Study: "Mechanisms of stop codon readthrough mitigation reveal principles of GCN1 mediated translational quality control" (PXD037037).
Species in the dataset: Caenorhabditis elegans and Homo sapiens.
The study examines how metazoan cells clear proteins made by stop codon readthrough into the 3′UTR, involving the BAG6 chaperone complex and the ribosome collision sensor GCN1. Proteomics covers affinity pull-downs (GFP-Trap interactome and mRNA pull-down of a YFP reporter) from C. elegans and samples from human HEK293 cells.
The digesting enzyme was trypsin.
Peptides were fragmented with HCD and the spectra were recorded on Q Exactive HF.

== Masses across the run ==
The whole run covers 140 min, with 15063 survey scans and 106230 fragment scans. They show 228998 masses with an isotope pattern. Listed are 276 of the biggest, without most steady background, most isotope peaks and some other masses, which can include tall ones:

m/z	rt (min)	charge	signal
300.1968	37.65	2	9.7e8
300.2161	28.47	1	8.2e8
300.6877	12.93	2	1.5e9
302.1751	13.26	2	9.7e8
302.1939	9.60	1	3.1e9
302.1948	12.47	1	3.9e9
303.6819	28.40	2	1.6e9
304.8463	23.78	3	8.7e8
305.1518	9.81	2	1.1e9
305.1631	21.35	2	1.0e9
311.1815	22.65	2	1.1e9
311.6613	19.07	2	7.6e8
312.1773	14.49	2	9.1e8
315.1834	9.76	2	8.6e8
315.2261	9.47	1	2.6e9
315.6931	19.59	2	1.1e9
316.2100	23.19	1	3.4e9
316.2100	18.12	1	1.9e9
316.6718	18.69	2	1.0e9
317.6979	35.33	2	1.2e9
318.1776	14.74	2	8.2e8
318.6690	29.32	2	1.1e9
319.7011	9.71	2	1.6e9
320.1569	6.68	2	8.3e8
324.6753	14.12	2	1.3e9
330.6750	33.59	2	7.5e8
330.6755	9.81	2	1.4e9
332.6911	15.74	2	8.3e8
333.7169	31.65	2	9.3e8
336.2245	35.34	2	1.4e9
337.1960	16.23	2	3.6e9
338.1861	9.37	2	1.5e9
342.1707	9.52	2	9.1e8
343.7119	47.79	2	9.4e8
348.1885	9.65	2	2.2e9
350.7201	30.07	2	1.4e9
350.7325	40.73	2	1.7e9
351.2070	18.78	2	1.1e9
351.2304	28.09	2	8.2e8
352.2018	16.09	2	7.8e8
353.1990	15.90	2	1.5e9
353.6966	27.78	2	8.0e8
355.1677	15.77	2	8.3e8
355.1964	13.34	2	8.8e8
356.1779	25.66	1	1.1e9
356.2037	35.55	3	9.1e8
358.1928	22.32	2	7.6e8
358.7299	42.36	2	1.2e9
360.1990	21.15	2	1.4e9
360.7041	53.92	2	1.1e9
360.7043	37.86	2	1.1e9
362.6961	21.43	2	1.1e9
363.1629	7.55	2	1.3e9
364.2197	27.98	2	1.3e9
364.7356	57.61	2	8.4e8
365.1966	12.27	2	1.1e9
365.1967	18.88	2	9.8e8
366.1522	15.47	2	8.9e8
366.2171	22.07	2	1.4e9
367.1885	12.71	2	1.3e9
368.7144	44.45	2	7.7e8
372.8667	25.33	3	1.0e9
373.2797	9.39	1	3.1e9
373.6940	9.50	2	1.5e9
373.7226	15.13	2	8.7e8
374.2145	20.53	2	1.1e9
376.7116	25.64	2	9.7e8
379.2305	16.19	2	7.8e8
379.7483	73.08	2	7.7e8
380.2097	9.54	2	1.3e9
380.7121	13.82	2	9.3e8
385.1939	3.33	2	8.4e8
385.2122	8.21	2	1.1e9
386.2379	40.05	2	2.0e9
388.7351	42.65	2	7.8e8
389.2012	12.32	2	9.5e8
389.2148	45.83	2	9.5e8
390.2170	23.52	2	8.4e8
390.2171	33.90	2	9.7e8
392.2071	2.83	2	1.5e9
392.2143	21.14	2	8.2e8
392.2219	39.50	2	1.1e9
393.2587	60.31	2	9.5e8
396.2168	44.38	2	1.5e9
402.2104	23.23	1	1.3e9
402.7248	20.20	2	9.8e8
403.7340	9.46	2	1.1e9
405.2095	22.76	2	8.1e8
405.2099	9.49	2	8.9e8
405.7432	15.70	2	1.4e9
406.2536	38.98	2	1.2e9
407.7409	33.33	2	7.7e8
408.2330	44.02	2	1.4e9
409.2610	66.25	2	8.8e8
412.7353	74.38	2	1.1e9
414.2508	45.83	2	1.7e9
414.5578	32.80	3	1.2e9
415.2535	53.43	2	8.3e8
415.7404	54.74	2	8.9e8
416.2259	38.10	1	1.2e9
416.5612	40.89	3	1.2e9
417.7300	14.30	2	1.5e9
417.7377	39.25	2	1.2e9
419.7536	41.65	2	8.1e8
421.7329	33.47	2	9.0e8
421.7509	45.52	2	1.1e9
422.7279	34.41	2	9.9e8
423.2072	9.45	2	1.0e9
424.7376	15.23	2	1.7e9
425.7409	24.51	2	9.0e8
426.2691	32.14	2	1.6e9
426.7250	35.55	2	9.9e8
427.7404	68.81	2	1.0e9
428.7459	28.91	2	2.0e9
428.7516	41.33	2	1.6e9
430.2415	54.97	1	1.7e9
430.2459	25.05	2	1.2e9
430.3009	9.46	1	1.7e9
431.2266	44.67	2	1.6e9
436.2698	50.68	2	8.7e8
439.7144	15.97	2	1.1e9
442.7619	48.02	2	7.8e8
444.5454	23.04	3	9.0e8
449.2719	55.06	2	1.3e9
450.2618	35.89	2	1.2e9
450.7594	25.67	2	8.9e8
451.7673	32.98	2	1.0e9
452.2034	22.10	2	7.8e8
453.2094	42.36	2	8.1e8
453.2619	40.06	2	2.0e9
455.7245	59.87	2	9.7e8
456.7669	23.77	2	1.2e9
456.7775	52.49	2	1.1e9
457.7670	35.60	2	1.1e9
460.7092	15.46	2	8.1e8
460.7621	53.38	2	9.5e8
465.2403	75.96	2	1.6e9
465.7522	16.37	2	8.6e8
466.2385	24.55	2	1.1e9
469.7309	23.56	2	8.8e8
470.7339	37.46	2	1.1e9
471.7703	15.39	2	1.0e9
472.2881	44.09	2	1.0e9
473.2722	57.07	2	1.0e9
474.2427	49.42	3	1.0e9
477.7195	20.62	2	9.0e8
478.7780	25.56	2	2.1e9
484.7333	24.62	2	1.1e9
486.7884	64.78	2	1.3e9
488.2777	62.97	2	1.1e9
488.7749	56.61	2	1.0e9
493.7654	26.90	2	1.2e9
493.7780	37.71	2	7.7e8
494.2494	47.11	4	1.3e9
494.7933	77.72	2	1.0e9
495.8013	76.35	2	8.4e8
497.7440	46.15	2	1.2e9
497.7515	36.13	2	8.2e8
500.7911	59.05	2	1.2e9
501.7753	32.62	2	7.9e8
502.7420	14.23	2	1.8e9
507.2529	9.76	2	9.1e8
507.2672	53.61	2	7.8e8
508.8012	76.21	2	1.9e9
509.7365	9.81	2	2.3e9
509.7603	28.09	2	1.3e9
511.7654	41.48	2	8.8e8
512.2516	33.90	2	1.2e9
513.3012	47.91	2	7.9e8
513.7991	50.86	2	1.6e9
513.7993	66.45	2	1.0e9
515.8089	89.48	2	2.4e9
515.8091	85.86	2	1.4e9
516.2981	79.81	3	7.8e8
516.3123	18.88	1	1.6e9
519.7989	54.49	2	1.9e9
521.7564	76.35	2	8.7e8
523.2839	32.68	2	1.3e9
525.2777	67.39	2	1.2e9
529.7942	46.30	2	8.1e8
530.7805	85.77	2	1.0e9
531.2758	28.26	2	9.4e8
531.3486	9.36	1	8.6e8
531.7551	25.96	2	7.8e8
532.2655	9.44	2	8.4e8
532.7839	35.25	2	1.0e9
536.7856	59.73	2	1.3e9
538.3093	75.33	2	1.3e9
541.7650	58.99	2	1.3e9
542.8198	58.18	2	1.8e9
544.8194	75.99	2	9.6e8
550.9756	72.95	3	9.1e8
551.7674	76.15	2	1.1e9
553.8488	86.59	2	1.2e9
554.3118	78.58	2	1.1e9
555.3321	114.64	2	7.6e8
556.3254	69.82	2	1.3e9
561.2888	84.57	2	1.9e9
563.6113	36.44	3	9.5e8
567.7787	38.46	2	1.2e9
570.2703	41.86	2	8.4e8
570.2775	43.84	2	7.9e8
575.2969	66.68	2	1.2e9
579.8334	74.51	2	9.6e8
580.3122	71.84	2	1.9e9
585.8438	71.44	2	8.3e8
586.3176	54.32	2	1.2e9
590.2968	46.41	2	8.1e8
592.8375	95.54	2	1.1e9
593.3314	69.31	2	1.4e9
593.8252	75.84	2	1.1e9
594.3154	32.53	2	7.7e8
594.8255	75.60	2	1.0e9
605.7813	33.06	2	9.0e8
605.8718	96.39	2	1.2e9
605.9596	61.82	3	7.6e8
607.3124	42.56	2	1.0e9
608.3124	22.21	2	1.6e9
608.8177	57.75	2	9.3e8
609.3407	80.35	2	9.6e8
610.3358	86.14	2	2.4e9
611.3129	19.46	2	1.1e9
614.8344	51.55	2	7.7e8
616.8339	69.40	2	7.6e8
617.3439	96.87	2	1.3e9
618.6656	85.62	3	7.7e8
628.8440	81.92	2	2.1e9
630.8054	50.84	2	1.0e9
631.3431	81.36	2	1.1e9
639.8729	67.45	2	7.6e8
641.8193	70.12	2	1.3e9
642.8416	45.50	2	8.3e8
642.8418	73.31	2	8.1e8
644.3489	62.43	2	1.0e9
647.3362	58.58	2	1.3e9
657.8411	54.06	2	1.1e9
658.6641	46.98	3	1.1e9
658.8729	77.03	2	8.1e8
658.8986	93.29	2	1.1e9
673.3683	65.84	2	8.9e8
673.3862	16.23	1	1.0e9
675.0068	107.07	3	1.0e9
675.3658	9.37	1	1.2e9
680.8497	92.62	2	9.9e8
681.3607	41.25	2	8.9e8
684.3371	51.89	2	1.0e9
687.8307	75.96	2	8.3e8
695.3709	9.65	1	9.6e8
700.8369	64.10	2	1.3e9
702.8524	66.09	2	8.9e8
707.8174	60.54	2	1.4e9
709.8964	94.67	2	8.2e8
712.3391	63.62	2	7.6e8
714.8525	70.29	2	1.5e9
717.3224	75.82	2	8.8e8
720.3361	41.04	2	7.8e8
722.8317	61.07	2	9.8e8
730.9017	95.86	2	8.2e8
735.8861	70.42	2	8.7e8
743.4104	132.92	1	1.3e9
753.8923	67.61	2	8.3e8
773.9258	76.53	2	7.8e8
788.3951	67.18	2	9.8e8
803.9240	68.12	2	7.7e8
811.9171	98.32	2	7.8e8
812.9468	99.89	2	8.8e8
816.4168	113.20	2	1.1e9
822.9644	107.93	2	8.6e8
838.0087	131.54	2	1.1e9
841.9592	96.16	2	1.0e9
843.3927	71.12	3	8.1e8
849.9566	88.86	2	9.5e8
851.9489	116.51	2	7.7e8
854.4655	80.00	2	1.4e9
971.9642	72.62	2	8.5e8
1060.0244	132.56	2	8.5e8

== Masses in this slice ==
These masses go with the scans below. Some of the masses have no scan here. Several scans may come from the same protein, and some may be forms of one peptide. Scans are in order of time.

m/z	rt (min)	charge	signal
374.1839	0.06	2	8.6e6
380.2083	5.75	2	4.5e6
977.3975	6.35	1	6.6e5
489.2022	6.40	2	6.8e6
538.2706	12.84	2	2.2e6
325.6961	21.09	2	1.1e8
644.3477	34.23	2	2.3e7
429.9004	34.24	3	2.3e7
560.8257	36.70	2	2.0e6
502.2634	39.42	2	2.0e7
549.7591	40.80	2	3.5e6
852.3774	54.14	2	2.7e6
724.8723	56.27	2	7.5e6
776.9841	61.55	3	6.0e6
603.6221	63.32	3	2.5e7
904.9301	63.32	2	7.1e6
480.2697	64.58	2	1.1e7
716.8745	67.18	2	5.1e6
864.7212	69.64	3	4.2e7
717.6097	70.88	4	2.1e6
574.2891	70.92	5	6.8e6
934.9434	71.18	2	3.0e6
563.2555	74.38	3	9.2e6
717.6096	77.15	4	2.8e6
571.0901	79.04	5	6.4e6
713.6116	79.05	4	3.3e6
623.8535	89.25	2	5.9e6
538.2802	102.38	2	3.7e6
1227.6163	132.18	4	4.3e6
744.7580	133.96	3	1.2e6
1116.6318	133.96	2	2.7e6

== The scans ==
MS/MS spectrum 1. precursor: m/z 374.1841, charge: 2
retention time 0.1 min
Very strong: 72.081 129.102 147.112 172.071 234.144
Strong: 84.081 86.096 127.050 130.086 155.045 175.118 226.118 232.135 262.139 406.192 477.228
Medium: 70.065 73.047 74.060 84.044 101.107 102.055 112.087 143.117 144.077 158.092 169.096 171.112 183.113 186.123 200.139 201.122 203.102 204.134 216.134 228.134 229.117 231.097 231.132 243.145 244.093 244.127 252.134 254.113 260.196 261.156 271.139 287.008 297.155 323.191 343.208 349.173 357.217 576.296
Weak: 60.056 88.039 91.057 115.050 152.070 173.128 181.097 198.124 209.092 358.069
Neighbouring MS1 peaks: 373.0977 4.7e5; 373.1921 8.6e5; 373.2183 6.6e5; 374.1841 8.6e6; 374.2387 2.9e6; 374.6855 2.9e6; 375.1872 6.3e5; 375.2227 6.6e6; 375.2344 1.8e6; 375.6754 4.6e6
First choice: GNVAGDSK
Chance of being right: 99%
Other possibilities: none
Fragment annotation:
- 147.112: y1
- 172.071: b2
- 234.144: y2
- 129.102: y1-H2O
- 72.081: immonium V
- 84.081: immonium K-NH3
- 130.086: y1-NH3
- 406.192: y4
- 477.228: y5
- 155.045: b2-NH3
- 216.134: y2-H2O
- 143.117: internal VA-CO
- 254.113: b3-NH3
- 228.134: internal VAG
- 171.112: internal VA
- 271.139: b3
- 243.145: a3
- 101.107: immonium K
- 576.296: y6
- 144.077: a2
- 349.173: y3
- 244.093: internal AGD
- 88.039: immonium D

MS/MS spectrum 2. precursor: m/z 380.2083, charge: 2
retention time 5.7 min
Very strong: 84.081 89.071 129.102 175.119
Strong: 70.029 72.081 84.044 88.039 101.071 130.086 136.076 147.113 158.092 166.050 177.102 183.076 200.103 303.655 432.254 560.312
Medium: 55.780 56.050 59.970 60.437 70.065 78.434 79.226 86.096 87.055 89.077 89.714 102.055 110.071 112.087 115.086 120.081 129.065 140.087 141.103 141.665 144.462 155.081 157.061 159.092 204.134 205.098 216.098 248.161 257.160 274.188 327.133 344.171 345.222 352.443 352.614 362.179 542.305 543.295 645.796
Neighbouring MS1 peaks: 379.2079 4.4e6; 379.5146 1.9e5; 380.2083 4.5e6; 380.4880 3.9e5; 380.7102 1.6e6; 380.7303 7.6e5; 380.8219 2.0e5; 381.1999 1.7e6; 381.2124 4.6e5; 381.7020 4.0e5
First choice: AQQSAVR
Chance of being right: 98%
Other possibilities: none
Fragment annotation:
- 175.119: y1
- 183.076: b2-NH3
- 560.312: y5
- 200.103: b2
- 158.092: y1-NH3
- 432.254: y4
- 72.081: immonium V
- 84.044: immonium Q-NH3
- 101.071: immonium Q
- 345.222: y3
- 274.188: y2
- 542.305: y5-H2O
- 112.087: immonium R-NH3
- 543.295: y5-NH3
- 257.160: y2-NH3

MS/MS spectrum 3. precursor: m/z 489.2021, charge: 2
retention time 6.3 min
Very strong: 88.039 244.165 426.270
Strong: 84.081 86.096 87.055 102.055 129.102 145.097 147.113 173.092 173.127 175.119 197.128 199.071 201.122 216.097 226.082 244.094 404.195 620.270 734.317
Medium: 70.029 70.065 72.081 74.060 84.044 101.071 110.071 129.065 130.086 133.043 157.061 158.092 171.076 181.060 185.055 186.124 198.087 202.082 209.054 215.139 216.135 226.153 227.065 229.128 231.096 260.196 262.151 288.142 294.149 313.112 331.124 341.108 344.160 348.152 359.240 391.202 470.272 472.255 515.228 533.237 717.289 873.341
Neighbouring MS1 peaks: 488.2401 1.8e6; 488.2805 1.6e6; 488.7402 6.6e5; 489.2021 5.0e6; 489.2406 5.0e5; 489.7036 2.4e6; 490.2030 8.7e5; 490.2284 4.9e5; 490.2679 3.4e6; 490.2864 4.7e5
First choice: NENSEC(cam)PK
Chance of being right: 99%
Other possibilities: none
Fragment annotation:
- 244.165: y2
- 87.055: a1
- 216.097: a2
- 129.102: y1-H2O
- 102.055: immonium E
- 147.113: y1
- 84.081: immonium K-NH3
- 226.082: b2-H2O
- 404.195: y3
- 734.317: y6
- 244.094: b2
- 620.270: y5
- 70.065: immonium P
- 130.086: y1-NH3
- 84.044: immonium E-H2O
- 226.153: y2-H2O
- 227.065: b2-NH3
- 515.228: y4-H2O
- 717.289: y6-NH3
- 533.237: y4
- 133.043: immonium C(cam)
- 341.108: b3-NH3
- 313.112: internal ENS-H2O
- 331.124: internal ENS

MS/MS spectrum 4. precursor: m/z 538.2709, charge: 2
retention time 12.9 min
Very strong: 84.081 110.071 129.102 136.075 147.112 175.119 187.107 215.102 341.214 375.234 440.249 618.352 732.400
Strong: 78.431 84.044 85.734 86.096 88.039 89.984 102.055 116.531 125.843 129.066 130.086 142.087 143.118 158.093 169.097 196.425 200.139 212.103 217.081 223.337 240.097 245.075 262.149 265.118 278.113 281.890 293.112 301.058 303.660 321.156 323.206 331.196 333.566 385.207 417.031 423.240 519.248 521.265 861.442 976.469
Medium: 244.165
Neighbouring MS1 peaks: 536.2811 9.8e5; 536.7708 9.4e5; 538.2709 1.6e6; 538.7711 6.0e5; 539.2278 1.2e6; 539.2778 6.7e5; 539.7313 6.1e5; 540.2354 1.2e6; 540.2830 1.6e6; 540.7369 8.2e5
First choice: VDENGK(cm)ISR
Chance of being right: 75%
Other possibilities: none
Fragment annotation:
- 175.119: y1
- 215.102: b2
- 187.107: a2
- 618.352: y5
- 732.400: y6
- 375.234: y3
- 84.044: immonium E-H2O
- 86.096: immonium L/I
- 861.442: y7
- 102.055: immonium E
- 262.149: y2
- 976.469: y8
- 158.093: y1-NH3
- 88.039: immonium D

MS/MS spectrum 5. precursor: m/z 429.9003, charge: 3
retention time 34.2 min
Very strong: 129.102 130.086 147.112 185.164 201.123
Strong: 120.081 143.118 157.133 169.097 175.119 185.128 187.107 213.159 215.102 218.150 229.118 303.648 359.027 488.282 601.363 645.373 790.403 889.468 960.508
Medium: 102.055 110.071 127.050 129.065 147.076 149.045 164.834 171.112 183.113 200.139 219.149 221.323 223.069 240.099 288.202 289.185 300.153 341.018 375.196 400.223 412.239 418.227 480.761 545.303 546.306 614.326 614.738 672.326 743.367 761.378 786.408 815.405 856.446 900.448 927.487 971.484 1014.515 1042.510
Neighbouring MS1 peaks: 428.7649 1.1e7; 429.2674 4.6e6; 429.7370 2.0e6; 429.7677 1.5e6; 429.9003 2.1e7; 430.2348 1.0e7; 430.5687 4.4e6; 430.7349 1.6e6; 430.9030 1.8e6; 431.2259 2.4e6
First choice: VDLAVTRDEAAK
Chance of being right: 99%
Other possibilities: none
Fragment annotation:
- 147.112: y1
- 129.102: y1-H2O
- 201.123: y2-NH3
- 130.086: y1-NH3
- 215.102: b2
- 187.107: a2
- 218.150: y2
- 960.508: y9
- 889.468: y8
- 790.403: y7
- 300.153: internal DLA
- 289.185: y3
- 672.326: y6-NH3
- 200.139: y2-H2O
- 102.055: immonium E
- 400.223: y4-H2O
- 480.761: y9++
- 418.227: y4

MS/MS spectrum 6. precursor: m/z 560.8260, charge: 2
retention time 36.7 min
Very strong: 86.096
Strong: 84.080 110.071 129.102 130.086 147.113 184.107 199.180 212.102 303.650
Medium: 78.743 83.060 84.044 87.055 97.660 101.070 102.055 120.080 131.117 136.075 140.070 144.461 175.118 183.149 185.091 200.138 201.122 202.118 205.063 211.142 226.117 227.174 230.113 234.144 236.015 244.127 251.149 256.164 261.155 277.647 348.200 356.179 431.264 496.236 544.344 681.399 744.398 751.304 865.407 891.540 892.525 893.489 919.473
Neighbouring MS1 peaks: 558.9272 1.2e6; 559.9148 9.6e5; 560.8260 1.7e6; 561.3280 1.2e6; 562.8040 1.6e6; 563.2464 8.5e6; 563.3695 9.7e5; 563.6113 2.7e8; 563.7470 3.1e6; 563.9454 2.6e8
First choice: QTPLHIAVNK
Chance of being right: 99%
Other possibilities: none
Fragment annotation:
- 86.096: immonium L/I
- 129.102: y1-H2O
- 147.113: y1
- 84.080: immonium K-NH3
- 110.071: immonium H
- 130.086: y1-NH3
- 212.102: b2-H2O
- 261.155: y2
- 84.044: immonium Q-NH3
- 202.118: a2
- 681.399: y6
- 891.540: y8
- 348.200: internal PLH
- 744.398: b7-NH3
- 544.344: y5
- 230.113: b2
- 87.055: immonium N
- 101.070: a1
- 431.264: y4
- 251.149: internal LH
- 211.142: internal PL
- 244.127: y2-NH3
- 183.149: internal PL-CO

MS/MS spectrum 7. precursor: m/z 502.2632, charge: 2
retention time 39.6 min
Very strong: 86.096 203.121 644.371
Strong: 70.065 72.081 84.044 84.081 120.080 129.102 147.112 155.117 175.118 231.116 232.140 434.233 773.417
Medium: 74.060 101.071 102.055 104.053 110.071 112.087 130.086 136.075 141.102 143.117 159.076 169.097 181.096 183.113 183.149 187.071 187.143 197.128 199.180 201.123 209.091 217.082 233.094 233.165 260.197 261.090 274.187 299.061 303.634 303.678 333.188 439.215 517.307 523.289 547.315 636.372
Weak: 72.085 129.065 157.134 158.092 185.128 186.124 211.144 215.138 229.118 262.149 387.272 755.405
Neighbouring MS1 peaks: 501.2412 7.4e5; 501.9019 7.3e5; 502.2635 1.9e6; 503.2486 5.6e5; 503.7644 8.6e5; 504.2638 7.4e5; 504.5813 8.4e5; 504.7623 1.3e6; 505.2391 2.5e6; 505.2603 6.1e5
First choice: VMEPLTASR
Chance of being right: 99%
Other possibilities: none
Fragment annotation:
- 86.096: immonium L/I
- 203.121: a2
- 644.371: y6
- 72.081: immonium V
- 70.065: immonium P
- 231.116: b2
- 175.118: y1
- 84.044: immonium E-H2O
- 773.417: y7
- 434.233: y4
- 333.188: y3
- 159.076: internal AS
- 547.315: y5
- 102.055: immonium E
- 104.053: immonium M
- 261.090: internal ME
- 74.060: immonium T
- 197.128: internal LT-H2O
- 183.149: internal PL-CO
- 233.094: internal ME-CO
- 112.087: immonium R-NH3
- 187.143: internal LT-CO
- 211.144: internal PL
- 755.405: y7-H2O
- 215.138: internal LT
- 262.149: y2
- 158.092: y1-NH3

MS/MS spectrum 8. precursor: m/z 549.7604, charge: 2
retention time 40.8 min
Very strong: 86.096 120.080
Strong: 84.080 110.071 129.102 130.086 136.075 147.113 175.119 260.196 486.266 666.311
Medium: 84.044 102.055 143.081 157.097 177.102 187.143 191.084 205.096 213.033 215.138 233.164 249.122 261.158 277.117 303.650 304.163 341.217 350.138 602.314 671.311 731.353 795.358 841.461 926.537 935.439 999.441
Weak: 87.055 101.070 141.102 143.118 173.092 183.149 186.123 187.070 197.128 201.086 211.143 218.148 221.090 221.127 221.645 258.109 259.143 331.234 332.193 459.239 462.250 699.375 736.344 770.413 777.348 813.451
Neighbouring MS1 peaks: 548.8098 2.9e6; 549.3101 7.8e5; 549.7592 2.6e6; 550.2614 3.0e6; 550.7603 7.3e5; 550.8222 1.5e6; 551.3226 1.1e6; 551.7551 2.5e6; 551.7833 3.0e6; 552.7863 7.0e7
First choice: VGFEGM(ox)SDLK
Chance of being right: 99%
Other possibilities: none
Fragment annotation:
- 120.080: immonium F
- 86.096: immonium L/I
- 129.102: a2
- 147.113: y1
- 84.080: immonium K-NH3
- 666.311: y6
- 260.196: y2
- 130.086: y1-NH3
- 177.102: internal GF-CO
- 157.097: b2
- 249.122: internal FE-CO
- 602.314: y6-CH4SO
- 102.055: immonium E
- 795.358: y7
- 935.439: y9-CH4SO
- 277.117: internal FE
- 731.353: y7-CH4SO
- 999.441: y9
- 84.044: immonium E-H2O
- 205.096: internal GF
- 304.163: b3
- 777.348: y7-H2O
- 462.250: y4
- 187.070: internal EG

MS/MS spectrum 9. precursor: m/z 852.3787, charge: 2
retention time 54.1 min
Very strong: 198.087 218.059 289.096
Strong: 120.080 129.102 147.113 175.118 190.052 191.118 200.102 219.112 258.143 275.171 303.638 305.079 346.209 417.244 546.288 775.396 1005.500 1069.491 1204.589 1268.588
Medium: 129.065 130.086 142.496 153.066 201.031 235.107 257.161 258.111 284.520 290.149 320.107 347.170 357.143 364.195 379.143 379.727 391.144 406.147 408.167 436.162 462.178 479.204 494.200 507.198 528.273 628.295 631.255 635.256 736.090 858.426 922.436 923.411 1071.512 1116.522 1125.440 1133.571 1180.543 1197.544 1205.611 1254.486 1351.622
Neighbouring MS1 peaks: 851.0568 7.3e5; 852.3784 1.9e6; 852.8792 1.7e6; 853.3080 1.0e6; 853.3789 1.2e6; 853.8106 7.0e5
First choice: GC(cam)AFAQFM(ox)TQEAAQK
Chance of being right: 99%
Other possibilities: none
Fragment annotation:
- 289.096: b3
- 218.059: b2
- 120.080: immonium F
- 1069.491: y9
- 219.112: internal AF
- 1005.500: y9-CH4SO
- 147.113: y1
- 417.244: y4
- 129.102: y1-H2O
- 1268.588: y11
- 346.209: y3
- 546.288: y5
- 275.171: y2
- 1204.589: y11-CH4SO
- 191.118: internal AF-CO
- 775.396: y7
- 258.143: y2-NH3
- 200.102: internal AQ
- 922.436: y8
- 1197.544: y10
- 436.162: b4
- 858.426: y8-CH4SO
- 130.086: y1-NH3
- 1180.543: y10-NH3
- 479.204: a5
- 408.167: a4
- 379.143: internal C(cam)AF
- 257.161: y2-H2O
- 347.170: internal FAQ
- 528.273: y5-H2O
- 507.198: b5
- 290.149: internal AFA
- 635.256: b6

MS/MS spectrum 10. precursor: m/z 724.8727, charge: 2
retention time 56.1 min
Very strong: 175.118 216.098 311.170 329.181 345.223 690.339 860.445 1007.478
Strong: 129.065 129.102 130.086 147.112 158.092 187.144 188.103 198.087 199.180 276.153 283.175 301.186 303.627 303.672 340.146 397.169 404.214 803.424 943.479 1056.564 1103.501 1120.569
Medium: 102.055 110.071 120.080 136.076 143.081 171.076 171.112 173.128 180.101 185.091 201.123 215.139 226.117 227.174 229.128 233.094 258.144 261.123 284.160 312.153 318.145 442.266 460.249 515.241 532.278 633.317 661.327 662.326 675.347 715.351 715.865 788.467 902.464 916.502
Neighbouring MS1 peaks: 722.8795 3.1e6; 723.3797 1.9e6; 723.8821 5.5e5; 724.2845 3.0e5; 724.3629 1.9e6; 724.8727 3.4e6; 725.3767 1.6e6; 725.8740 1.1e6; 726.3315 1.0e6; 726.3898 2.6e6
First choice: NTLIM(ox)GLGTQGAEK
Chance of being right: 99%
Other possibilities: none
Fragment annotation:
- 216.098: b2
- 329.181: b3
- 690.339: y7
- 860.445: y9
- 1007.478: y10
- 311.170: b3-H2O
- 943.479: y10-CH4SO
- 198.087: b2-H2O
- 188.103: a2
- 404.214: y4
- 301.186: a3
- 129.102: y1-H2O
- 1120.569: y11
- 1056.564: y11-CH4SO
- 199.180: internal LI-CO
- 129.065: internal GA
- 147.112: y1
- 803.424: y8
- 130.086: y1-NH3
- 276.153: y2
- 187.144: internal TL-CO
- 215.139: internal TL
- 258.144: y2-H2O
- 442.266: b4
- 102.055: immonium E
- 633.317: y6
- 715.865: prec-H2O++
- 318.145: internal IM(ox)G
- 227.174: internal LI
- 515.241: y5-NH3
- 171.112: internal GL
- 312.153: b3-NH3

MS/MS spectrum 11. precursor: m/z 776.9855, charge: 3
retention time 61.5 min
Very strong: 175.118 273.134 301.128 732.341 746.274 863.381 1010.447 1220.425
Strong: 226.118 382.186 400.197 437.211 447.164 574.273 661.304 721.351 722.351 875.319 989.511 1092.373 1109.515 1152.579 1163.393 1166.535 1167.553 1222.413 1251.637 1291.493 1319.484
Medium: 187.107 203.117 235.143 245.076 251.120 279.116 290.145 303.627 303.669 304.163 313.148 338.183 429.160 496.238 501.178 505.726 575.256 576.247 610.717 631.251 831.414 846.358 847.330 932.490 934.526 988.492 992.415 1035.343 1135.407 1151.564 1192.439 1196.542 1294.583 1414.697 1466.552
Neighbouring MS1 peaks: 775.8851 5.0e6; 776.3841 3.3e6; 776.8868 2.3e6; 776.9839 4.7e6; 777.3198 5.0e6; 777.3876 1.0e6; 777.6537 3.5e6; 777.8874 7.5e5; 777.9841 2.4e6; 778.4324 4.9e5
First choice: not identified

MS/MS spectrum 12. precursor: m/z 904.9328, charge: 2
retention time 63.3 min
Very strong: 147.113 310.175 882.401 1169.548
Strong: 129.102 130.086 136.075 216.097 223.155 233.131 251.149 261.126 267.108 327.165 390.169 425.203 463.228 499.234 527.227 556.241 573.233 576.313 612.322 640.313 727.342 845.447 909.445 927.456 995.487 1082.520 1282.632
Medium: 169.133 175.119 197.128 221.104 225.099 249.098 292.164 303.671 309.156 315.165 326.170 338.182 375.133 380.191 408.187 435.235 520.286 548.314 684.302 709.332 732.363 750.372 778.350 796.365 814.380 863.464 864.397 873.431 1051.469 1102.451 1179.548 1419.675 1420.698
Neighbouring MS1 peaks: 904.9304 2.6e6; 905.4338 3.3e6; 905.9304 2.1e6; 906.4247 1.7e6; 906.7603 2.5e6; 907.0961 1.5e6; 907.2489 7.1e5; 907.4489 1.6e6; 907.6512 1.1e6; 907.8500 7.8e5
First choice: M(ox)LEHLSSLPTQMDYK
Chance of being right: 99%
Other possibilities: none
Fragment annotation:
- 310.175: y2
- 882.401: y7
- 1169.548: y10
- 147.113: y1
- 573.233: internal PTQMD
- 129.102: y1-H2O
- 527.227: b4
- 261.126: b2
- 136.075: immonium Y
- 390.169: b3
- 425.203: y3
- 909.445: b8-H2O
- 130.086: y1-NH3
- 1282.632: y11
- 251.149: internal HL
- 463.228: b4-CH4SO
- 640.313: b5
- 233.131: a2
- 927.456: b8
- 267.108: internal EH
- 1082.520: y9
- 556.241: y4
- 576.313: b5-CH4SO
- 327.165: internal PTQ
- 727.342: b6
- 499.234: a4
- 995.487: y8
- 223.155: internal HL-CO
- 796.365: b7-H2O
- 309.156: internal PTQ-H2O
- 863.464: b8-CH4SO
- 380.191: internal LEH
- 338.182: internal HLS
- 249.098: internal EH-H2O
- 197.128: b2-CH4SO
- 292.164: y2-H2O
- 814.380: b7
- 750.372: b7-CH4SO
- 864.397: y7-H2O
- 684.302: y5
- 326.170: b3-CH4SO
- 375.133: internal QMD
- 709.332: b6-H2O

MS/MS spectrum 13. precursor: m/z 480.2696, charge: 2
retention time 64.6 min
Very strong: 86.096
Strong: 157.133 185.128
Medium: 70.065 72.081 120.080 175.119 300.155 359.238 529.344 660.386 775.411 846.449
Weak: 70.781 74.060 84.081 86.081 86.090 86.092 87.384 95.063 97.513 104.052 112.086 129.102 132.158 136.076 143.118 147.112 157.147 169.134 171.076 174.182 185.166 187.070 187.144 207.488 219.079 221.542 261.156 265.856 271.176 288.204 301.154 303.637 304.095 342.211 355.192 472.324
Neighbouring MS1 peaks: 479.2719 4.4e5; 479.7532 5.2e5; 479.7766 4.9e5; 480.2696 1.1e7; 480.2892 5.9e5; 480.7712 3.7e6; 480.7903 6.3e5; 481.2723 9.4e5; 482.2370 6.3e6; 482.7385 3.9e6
First choice: LADMGIAIR
Chance of being right: 99%
Other possibilities: none
Fragment annotation:
- 86.096: immonium L/I
- 157.133: a2
- 185.128: b2
- 529.344: y5
- 300.155: b3
- 775.411: y7
- 660.386: y6
- 175.119: y1
- 359.238: y3
- 846.449: y8
- 472.324: y4
- 104.052: immonium M
- 271.176: y2-NH3
- 304.095: internal DMG
- 342.211: y3-NH3
- 288.204: y2
- 112.086: immonium R-NH3
- 187.070: internal AD

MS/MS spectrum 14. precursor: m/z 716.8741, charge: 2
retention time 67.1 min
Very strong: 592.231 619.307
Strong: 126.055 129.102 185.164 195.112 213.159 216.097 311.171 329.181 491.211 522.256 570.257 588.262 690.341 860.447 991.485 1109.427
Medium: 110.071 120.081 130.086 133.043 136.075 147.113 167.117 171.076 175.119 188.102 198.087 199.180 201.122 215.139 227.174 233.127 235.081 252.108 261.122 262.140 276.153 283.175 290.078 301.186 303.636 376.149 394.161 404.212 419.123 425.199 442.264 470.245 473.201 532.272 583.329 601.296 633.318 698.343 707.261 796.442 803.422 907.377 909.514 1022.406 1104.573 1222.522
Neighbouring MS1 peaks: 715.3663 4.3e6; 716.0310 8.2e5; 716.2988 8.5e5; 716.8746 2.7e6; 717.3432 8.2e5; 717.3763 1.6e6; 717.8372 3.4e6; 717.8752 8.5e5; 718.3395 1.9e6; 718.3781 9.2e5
Against scan 10, this peptide measures about 16.00 Da lighter. Recurring here: scan 10's b4, y1, y2, y4, y6, y7, y8 and y9. Shifted by that mass: scan 10's y10 to 991.485, y11 to 1104.573.
First choice: NTLIMGLGTQGAEK
Chance of being right: 99%
Other possibilities: none
Fragment annotation:
- 216.097: b2
- 329.181: b3
- 991.485: y10
- 860.447: y9
- 311.171: b3-H2O
- 690.341: y7
- 129.102: y1-H2O
- 1104.573: y11
- 147.113: y1
- 198.087: b2-H2O
- 404.212: y4
- 301.186: a3
- 188.102: a2
- 442.264: b4
- 803.422: y8
- 633.318: y6
- 130.086: y1-NH3
- 532.272: y5
- 276.153: y2
Looks chimeric with: VLISDSLDPC(cam)C(cam)R, charge 2, m/z 717.84; its peaks: y1 175.119, b2 213.159, y4 592.231, y5 707.261, y7 907.377, y8 1022.406, y9 1109.427, y10 1222.522

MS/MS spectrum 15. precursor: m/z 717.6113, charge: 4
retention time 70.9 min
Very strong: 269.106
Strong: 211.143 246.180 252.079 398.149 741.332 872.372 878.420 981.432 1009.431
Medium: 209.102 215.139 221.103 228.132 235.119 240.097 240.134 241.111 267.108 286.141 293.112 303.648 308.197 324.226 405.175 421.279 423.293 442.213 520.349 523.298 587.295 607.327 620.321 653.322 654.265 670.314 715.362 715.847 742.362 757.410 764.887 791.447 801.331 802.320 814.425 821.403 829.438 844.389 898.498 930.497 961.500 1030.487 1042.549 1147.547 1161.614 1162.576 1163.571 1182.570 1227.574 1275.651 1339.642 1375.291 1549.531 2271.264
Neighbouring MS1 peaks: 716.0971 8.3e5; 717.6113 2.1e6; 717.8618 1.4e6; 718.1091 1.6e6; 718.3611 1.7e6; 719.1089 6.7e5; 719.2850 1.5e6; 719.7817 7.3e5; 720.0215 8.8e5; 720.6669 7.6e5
First choice: MHEQQFAHPPLLVLNSFGPHGM(ox)HVK
Chance of being right: 99%
Other possibilities: none
Fragment annotation:
- 269.106: b2
- 872.372: b7
- 398.149: b3
- 878.420: y8
- 1009.431: b8
- 246.180: y2
- 981.432: a8
- 814.425: y8-CH4SO
- 241.111: a2
- 520.349: internal PPLLV
- 801.331: b6
- 821.403: y7
- 421.279: internal PPLL
- 654.265: b5
- 1163.571: y11-CH4SO isotope
- 587.295: y5
- 308.197: internal PPL
- 523.298: y5-CH4SO
- 1162.576: y11-CH4SO
- 324.226: internal PLL
- 757.410: y7-CH4SO
- 1275.651: y12-CH4SO
- 715.362: b12++
- 961.500: y9-CH4SO
- 764.887: b13++
- 423.293: internal PLLV
- 1339.642: y12

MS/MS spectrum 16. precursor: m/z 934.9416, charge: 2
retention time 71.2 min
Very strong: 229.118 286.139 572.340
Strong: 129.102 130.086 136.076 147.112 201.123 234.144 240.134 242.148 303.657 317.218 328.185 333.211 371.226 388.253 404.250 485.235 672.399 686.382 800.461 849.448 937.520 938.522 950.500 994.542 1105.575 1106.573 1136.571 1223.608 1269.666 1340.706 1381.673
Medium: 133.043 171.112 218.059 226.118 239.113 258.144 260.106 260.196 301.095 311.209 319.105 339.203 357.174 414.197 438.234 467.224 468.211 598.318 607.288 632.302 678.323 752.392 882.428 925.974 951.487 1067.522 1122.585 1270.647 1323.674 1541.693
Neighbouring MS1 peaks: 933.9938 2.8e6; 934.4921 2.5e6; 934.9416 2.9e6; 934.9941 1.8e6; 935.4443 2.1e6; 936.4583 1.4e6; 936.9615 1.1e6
First choice: VEVC(cam)GTSWTYNPAAVSK
Chance of being right: 99%
Other possibilities: none
Fragment annotation:
- 229.118: b2
- 572.340: y6
- 147.112: y1
- 201.123: a2
- 234.144: y2
- 129.102: y1-H2O
- 130.086: y1-NH3
- 950.500: y9
- 1223.608: y11
- 333.211: y3
- 242.148: internal AAV
- 849.448: y8
- 1136.571: y10
- 686.382: y7
- 1381.673: y13
- 328.185: b3
- 240.134: internal PAA
- 136.076: immonium Y
- 404.250: y4
- 260.106: internal VC(cam)
- 319.105: internal C(cam)GT
- 258.144: internal AVS
- 301.095: internal C(cam)GT-H2O
- 133.043: immonium C(cam)
- 339.203: internal PAAV
- 218.059: internal C(cam)G
- 1541.693: y14
Looks chimeric with: IGDLQAFQGHGAGNLAGLK, charge 2, m/z 933.99; its peaks: b2 171.112, y2 260.196, b3 286.139, y3 317.218, y4 388.253, b6 598.318, y7 672.399, y9 800.461, y10 937.520, y11 994.542, b10 1067.522, y13 1269.666, y14 1340.706

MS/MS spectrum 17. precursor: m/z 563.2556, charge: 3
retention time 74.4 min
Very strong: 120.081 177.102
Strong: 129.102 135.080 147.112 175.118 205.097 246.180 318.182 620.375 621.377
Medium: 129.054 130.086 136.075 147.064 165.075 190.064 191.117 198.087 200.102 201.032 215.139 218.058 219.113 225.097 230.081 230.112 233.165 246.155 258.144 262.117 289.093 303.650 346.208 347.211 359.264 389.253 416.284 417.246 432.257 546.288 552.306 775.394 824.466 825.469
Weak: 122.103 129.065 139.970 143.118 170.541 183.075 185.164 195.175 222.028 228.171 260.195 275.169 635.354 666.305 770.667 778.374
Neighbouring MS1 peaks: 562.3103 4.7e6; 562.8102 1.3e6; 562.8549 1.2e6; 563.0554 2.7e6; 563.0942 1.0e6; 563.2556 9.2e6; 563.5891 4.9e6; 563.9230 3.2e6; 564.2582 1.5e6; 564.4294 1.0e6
Against scan 9, this peptide measures about 16.00 Da lighter. The peaks in common include that scan's b2, b3, y1, y2, y3, y4, y5 and y7.
First choice: GC(cam)AFAQFMTQEAAQK
Chance of being right: 99%
Other possibilities: none
Fragment annotation:
- 120.081: immonium F
- 129.102: y1-H2O
- 147.112: y1
- 130.086: y1-NH3
- 417.246: y4
- 775.394: y7
- 546.288: y5
- 218.058: b2
- 258.144: y2-NH3
- 190.064: a2
- 346.208: y3
- 289.093: b3
- 275.169: y2

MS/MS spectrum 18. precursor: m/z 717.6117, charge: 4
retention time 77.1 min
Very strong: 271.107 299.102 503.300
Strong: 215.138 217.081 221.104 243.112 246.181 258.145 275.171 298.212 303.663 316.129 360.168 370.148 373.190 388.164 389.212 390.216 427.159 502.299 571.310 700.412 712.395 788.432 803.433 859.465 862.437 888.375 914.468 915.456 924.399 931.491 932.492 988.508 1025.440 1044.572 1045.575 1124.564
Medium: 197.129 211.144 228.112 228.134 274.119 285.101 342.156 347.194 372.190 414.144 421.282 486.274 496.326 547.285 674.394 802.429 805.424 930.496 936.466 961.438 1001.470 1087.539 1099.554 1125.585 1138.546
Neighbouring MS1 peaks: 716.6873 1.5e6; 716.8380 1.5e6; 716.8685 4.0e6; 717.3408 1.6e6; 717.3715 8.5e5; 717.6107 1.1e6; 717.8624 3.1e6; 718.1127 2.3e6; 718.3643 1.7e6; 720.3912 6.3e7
First choice: M(ox)HEQQFAHPPLLVLNSFGPHGMHVK
Chance of being right: 90%
Other possibilities: none
Fragment annotation:
- 1025.440: b8
- 571.310: y5
- 862.437: y8
- 221.104: b2-CH4SO
- 888.375: b7
- 246.181: y2
- 805.424: y7
- 285.101: b2
- 414.144: b3
- 961.438: b8-CH4SO

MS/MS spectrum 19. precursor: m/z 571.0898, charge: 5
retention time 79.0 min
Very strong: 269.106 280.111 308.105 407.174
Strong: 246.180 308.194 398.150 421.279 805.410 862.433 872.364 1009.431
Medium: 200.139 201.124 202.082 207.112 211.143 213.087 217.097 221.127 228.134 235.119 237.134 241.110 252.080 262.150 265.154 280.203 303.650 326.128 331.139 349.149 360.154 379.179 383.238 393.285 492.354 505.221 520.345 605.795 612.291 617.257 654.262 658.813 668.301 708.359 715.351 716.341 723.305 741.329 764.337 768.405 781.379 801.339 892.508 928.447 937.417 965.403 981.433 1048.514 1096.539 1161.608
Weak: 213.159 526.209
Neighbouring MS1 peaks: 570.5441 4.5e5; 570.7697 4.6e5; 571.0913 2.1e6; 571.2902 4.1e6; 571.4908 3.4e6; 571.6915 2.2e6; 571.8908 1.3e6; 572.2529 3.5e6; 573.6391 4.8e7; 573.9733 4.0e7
Against scan 15, this peptide measures about 16.00 Da lighter. Shared peaks include that scan's b2, b3, b5, b6, b7, b8, b12++ and y2. Shifted by that mass: scan 15's y7 to 805.410, y8 to 862.433.
First choice: MHEQQFAHPPLLVLNSFGPHGMHVK
Chance of being right: 99%
Other possibilities: none
Fragment annotation:
- 269.106: b2
- 1009.431: b8
- 862.433: y8
- 308.194: internal PPL
- 421.279: internal PPLL
- 398.150: b3
- 805.410: y7
- 872.364: b7
- 246.180: y2
- 241.110: a2
- 1096.539: y10
- 715.351: b12++
- 658.813: b11++
- 981.433: a8
- 383.238: y3
- 520.345: internal PPLLV
- 654.262: b5
- 505.221: b8++
- 768.405: y14++
- 708.359: y6
- 331.139: internal NSF-H2O
- 801.339: b6
- 349.149: internal NSF
- 326.128: internal HGM
- 605.795: y11++
- 526.209: b4

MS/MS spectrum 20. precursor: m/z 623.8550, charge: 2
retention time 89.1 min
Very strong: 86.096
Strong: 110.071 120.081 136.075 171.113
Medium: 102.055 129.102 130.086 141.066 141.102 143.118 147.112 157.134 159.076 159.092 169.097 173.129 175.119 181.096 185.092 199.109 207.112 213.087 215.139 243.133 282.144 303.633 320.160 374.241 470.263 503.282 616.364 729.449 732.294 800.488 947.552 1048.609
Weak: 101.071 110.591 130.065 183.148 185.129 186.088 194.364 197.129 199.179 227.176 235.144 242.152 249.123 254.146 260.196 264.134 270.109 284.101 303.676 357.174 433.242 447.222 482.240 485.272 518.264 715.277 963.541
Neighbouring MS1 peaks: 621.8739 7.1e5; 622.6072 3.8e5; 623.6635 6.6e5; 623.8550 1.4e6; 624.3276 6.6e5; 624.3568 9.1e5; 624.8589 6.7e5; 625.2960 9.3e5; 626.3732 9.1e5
First choice: PTTFAIIENLK
Chance of being right: 99%
Other possibilities: none
Fragment annotation:
- 86.096: immonium L/I
- 120.081: immonium F
- 171.113: a2
- 102.055: immonium E
- 282.144: b3-H2O
- 129.102: y1-H2O
- 181.096: b2-H2O
- 199.109: b2
- 147.112: y1
- 800.488: y7
- 616.364: y5
- 729.449: y6
- 947.552: y8
- 157.134: internal AI-CO
- 503.282: y4
- 130.086: y1-NH3
- 1048.609: y9
- 243.133: internal IE
- 374.241: y3
- 320.160: internal TFA
- 215.139: internal IE-CO
- 470.263: internal IIEN
- 433.242: internal TFAI
- 249.123: internal TF
- 199.179: internal II-CO
- 485.272: y4-H2O
- 260.196: y2
- 518.264: b5
- 185.129: internal AI
- 357.174: internal IEN
- 447.222: b4
- 227.176: internal II

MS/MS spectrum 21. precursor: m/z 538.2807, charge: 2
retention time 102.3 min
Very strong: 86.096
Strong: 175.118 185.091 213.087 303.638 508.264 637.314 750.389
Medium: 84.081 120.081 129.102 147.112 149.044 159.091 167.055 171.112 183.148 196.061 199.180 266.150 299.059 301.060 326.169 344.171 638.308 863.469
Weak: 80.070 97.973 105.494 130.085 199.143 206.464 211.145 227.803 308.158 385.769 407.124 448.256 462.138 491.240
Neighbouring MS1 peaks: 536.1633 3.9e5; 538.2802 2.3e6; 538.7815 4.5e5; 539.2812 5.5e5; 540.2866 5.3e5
First choice: DPILEFWR
Chance of being right: 99%
Other possibilities: none
Fragment annotation:
- 86.096: immonium L/I
- 750.389: y5
- 185.091: a2
- 213.087: b2
- 637.314: y4
- 175.118: y1
- 508.264: y3
- 183.148: internal PI-CO
- 326.169: b3
- 863.469: y6
- 344.171: y2-NH3
- 120.081: immonium F
- 159.091: immonium W
- 308.158: b3-H2O
- 211.145: internal PI
- 491.240: y3-NH3

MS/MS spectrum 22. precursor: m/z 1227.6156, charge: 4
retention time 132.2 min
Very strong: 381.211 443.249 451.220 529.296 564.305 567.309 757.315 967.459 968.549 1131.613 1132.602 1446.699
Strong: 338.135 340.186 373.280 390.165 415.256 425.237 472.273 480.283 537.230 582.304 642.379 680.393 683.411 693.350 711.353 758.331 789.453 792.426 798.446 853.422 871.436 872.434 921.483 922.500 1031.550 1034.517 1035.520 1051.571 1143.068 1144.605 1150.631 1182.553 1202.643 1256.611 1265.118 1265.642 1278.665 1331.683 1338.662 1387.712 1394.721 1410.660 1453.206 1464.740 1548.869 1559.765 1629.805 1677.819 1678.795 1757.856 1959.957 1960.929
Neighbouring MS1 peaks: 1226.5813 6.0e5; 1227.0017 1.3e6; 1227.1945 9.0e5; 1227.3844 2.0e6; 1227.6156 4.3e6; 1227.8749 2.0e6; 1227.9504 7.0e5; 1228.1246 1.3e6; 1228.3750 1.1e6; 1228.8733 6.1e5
First choice: no confident match

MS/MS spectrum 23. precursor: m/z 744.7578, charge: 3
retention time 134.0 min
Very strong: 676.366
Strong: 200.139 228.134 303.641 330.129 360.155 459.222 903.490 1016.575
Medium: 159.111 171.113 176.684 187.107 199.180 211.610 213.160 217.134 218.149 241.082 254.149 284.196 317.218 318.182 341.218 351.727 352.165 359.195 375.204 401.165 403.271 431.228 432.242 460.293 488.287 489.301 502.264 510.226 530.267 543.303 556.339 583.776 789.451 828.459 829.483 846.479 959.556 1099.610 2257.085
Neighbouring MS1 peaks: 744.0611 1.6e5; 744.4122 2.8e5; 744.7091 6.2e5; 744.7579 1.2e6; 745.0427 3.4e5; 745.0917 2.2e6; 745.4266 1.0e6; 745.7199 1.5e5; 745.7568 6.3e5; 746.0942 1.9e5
First choice: FGIGLLSGTIASVINIPFDVAK
Chance of being right: 99%
Other possibilities: none
Fragment annotation:
- 676.366: y6
- 360.155: internal PFD
- 228.134: internal IN
- 903.490: y8
- 1016.575: y9
- 459.222: internal PFDV
- 200.139: y2-H2O
- 828.459: b9-H2O
- 1099.610: b12-H2O
- 218.149: y2
- 317.218: y3
- 432.242: y4
- 375.204: b4
- 284.196: internal IGL
- 460.293: a5
- 789.451: y7
- 488.287: b5
- 318.182: b3
- 159.111: y3++
- 187.107: internal SV
- 341.218: internal INI
- 846.479: b9
- 213.160: internal VI
- 171.113: internal GI
- 359.195: internal LSGT
- 959.556: b10

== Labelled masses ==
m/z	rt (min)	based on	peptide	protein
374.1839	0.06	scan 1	GNVAGDSK	EEF1A1 (or a close relative)
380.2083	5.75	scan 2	AQQSAVR	PPAN
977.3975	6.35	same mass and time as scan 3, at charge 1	NENSEC(cam)PK	RBM28
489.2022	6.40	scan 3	NENSEC(cam)PK	RBM28
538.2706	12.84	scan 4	VDENGK(cm)ISR (uncertain)	RPS27A, if the peptide is right
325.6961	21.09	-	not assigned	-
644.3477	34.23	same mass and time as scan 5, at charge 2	VDLAVTRDEAAK	RBM28
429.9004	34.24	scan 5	VDLAVTRDEAAK	RBM28
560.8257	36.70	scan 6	QTPLHIAVNK	MIB1
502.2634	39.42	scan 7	VMEPLTASR	PPAN
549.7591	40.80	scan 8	VGFEGM(ox)SDLK	MIB1
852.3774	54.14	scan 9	GC(cam)AFAQFM(ox)TQEAAQK	RBM28
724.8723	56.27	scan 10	NTLIM(ox)GLGTQGAEK	MIB1
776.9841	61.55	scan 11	not assigned	-
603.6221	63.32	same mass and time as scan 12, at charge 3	M(ox)LEHLSSLPTQMDYK	SPCS1
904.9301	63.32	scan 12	M(ox)LEHLSSLPTQMDYK	SPCS1
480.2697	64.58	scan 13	LADMGIAIR	RTCB
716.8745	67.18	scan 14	NTLIMGLGTQGAEK	MIB1
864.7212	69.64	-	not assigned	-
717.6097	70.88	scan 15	MHEQQFAHPPLLVLNSFGPHGM(ox)HVK	PPAN
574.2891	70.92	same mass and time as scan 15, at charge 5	MHEQQFAHPPLLVLNSFGPHGM(ox)HVK	PPAN
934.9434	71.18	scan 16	VEVC(cam)GTSWTYNPAAVSK	MIB1
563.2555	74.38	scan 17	GC(cam)AFAQFMTQEAAQK	RBM28
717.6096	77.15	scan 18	M(ox)HEQQFAHPPLLVLNSFGPHGMHVK	PPAN
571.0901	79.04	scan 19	MHEQQFAHPPLLVLNSFGPHGMHVK	PPAN
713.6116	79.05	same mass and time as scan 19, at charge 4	MHEQQFAHPPLLVLNSFGPHGMHVK	PPAN
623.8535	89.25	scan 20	PTTFAIIENLK	C1GALT1C1
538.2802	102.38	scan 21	DPILEFWR	SLC25A21
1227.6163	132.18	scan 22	not assigned	-
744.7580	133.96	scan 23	FGIGLLSGTIASVINIPFDVAK	SLC25A21
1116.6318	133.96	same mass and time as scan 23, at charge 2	FGIGLLSGTIASVINIPFDVAK	SLC25A21

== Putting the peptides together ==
- Scans 2, 7, 15, 18 and 19: 3 peptides of Suppressor of SWI4 1 homolog (PPAN, Q9NQ55, Homo sapiens). These scans cover residues 53-61, 130-154 and 265-271 of its 473 residues.
- Scans 3, 5, 9 and 17: 3 peptides of RNA-binding protein 28 (RBM28, Q9NW13, Homo sapiens). These scans cover residues 92-99, 377-391 and 414-425 of its 759 residues.
- Scans 6, 8, 10, 14 and 16: 4 peptides of E3 ubiquitin-protein ligase MIB1 (MIB1, Q86YT6, Homo sapiens). These scans cover residues 207-216, 383-399, 531-540 and 736-749 of its 1006 residues.
- Scans 21 and 23: 2 peptides of Mitochondrial 2-oxodicarboxylate carrier (SLC25A21, Q9BQT8, Homo sapiens). These scans cover residues 202-209 and 211-232 of its 299 residues.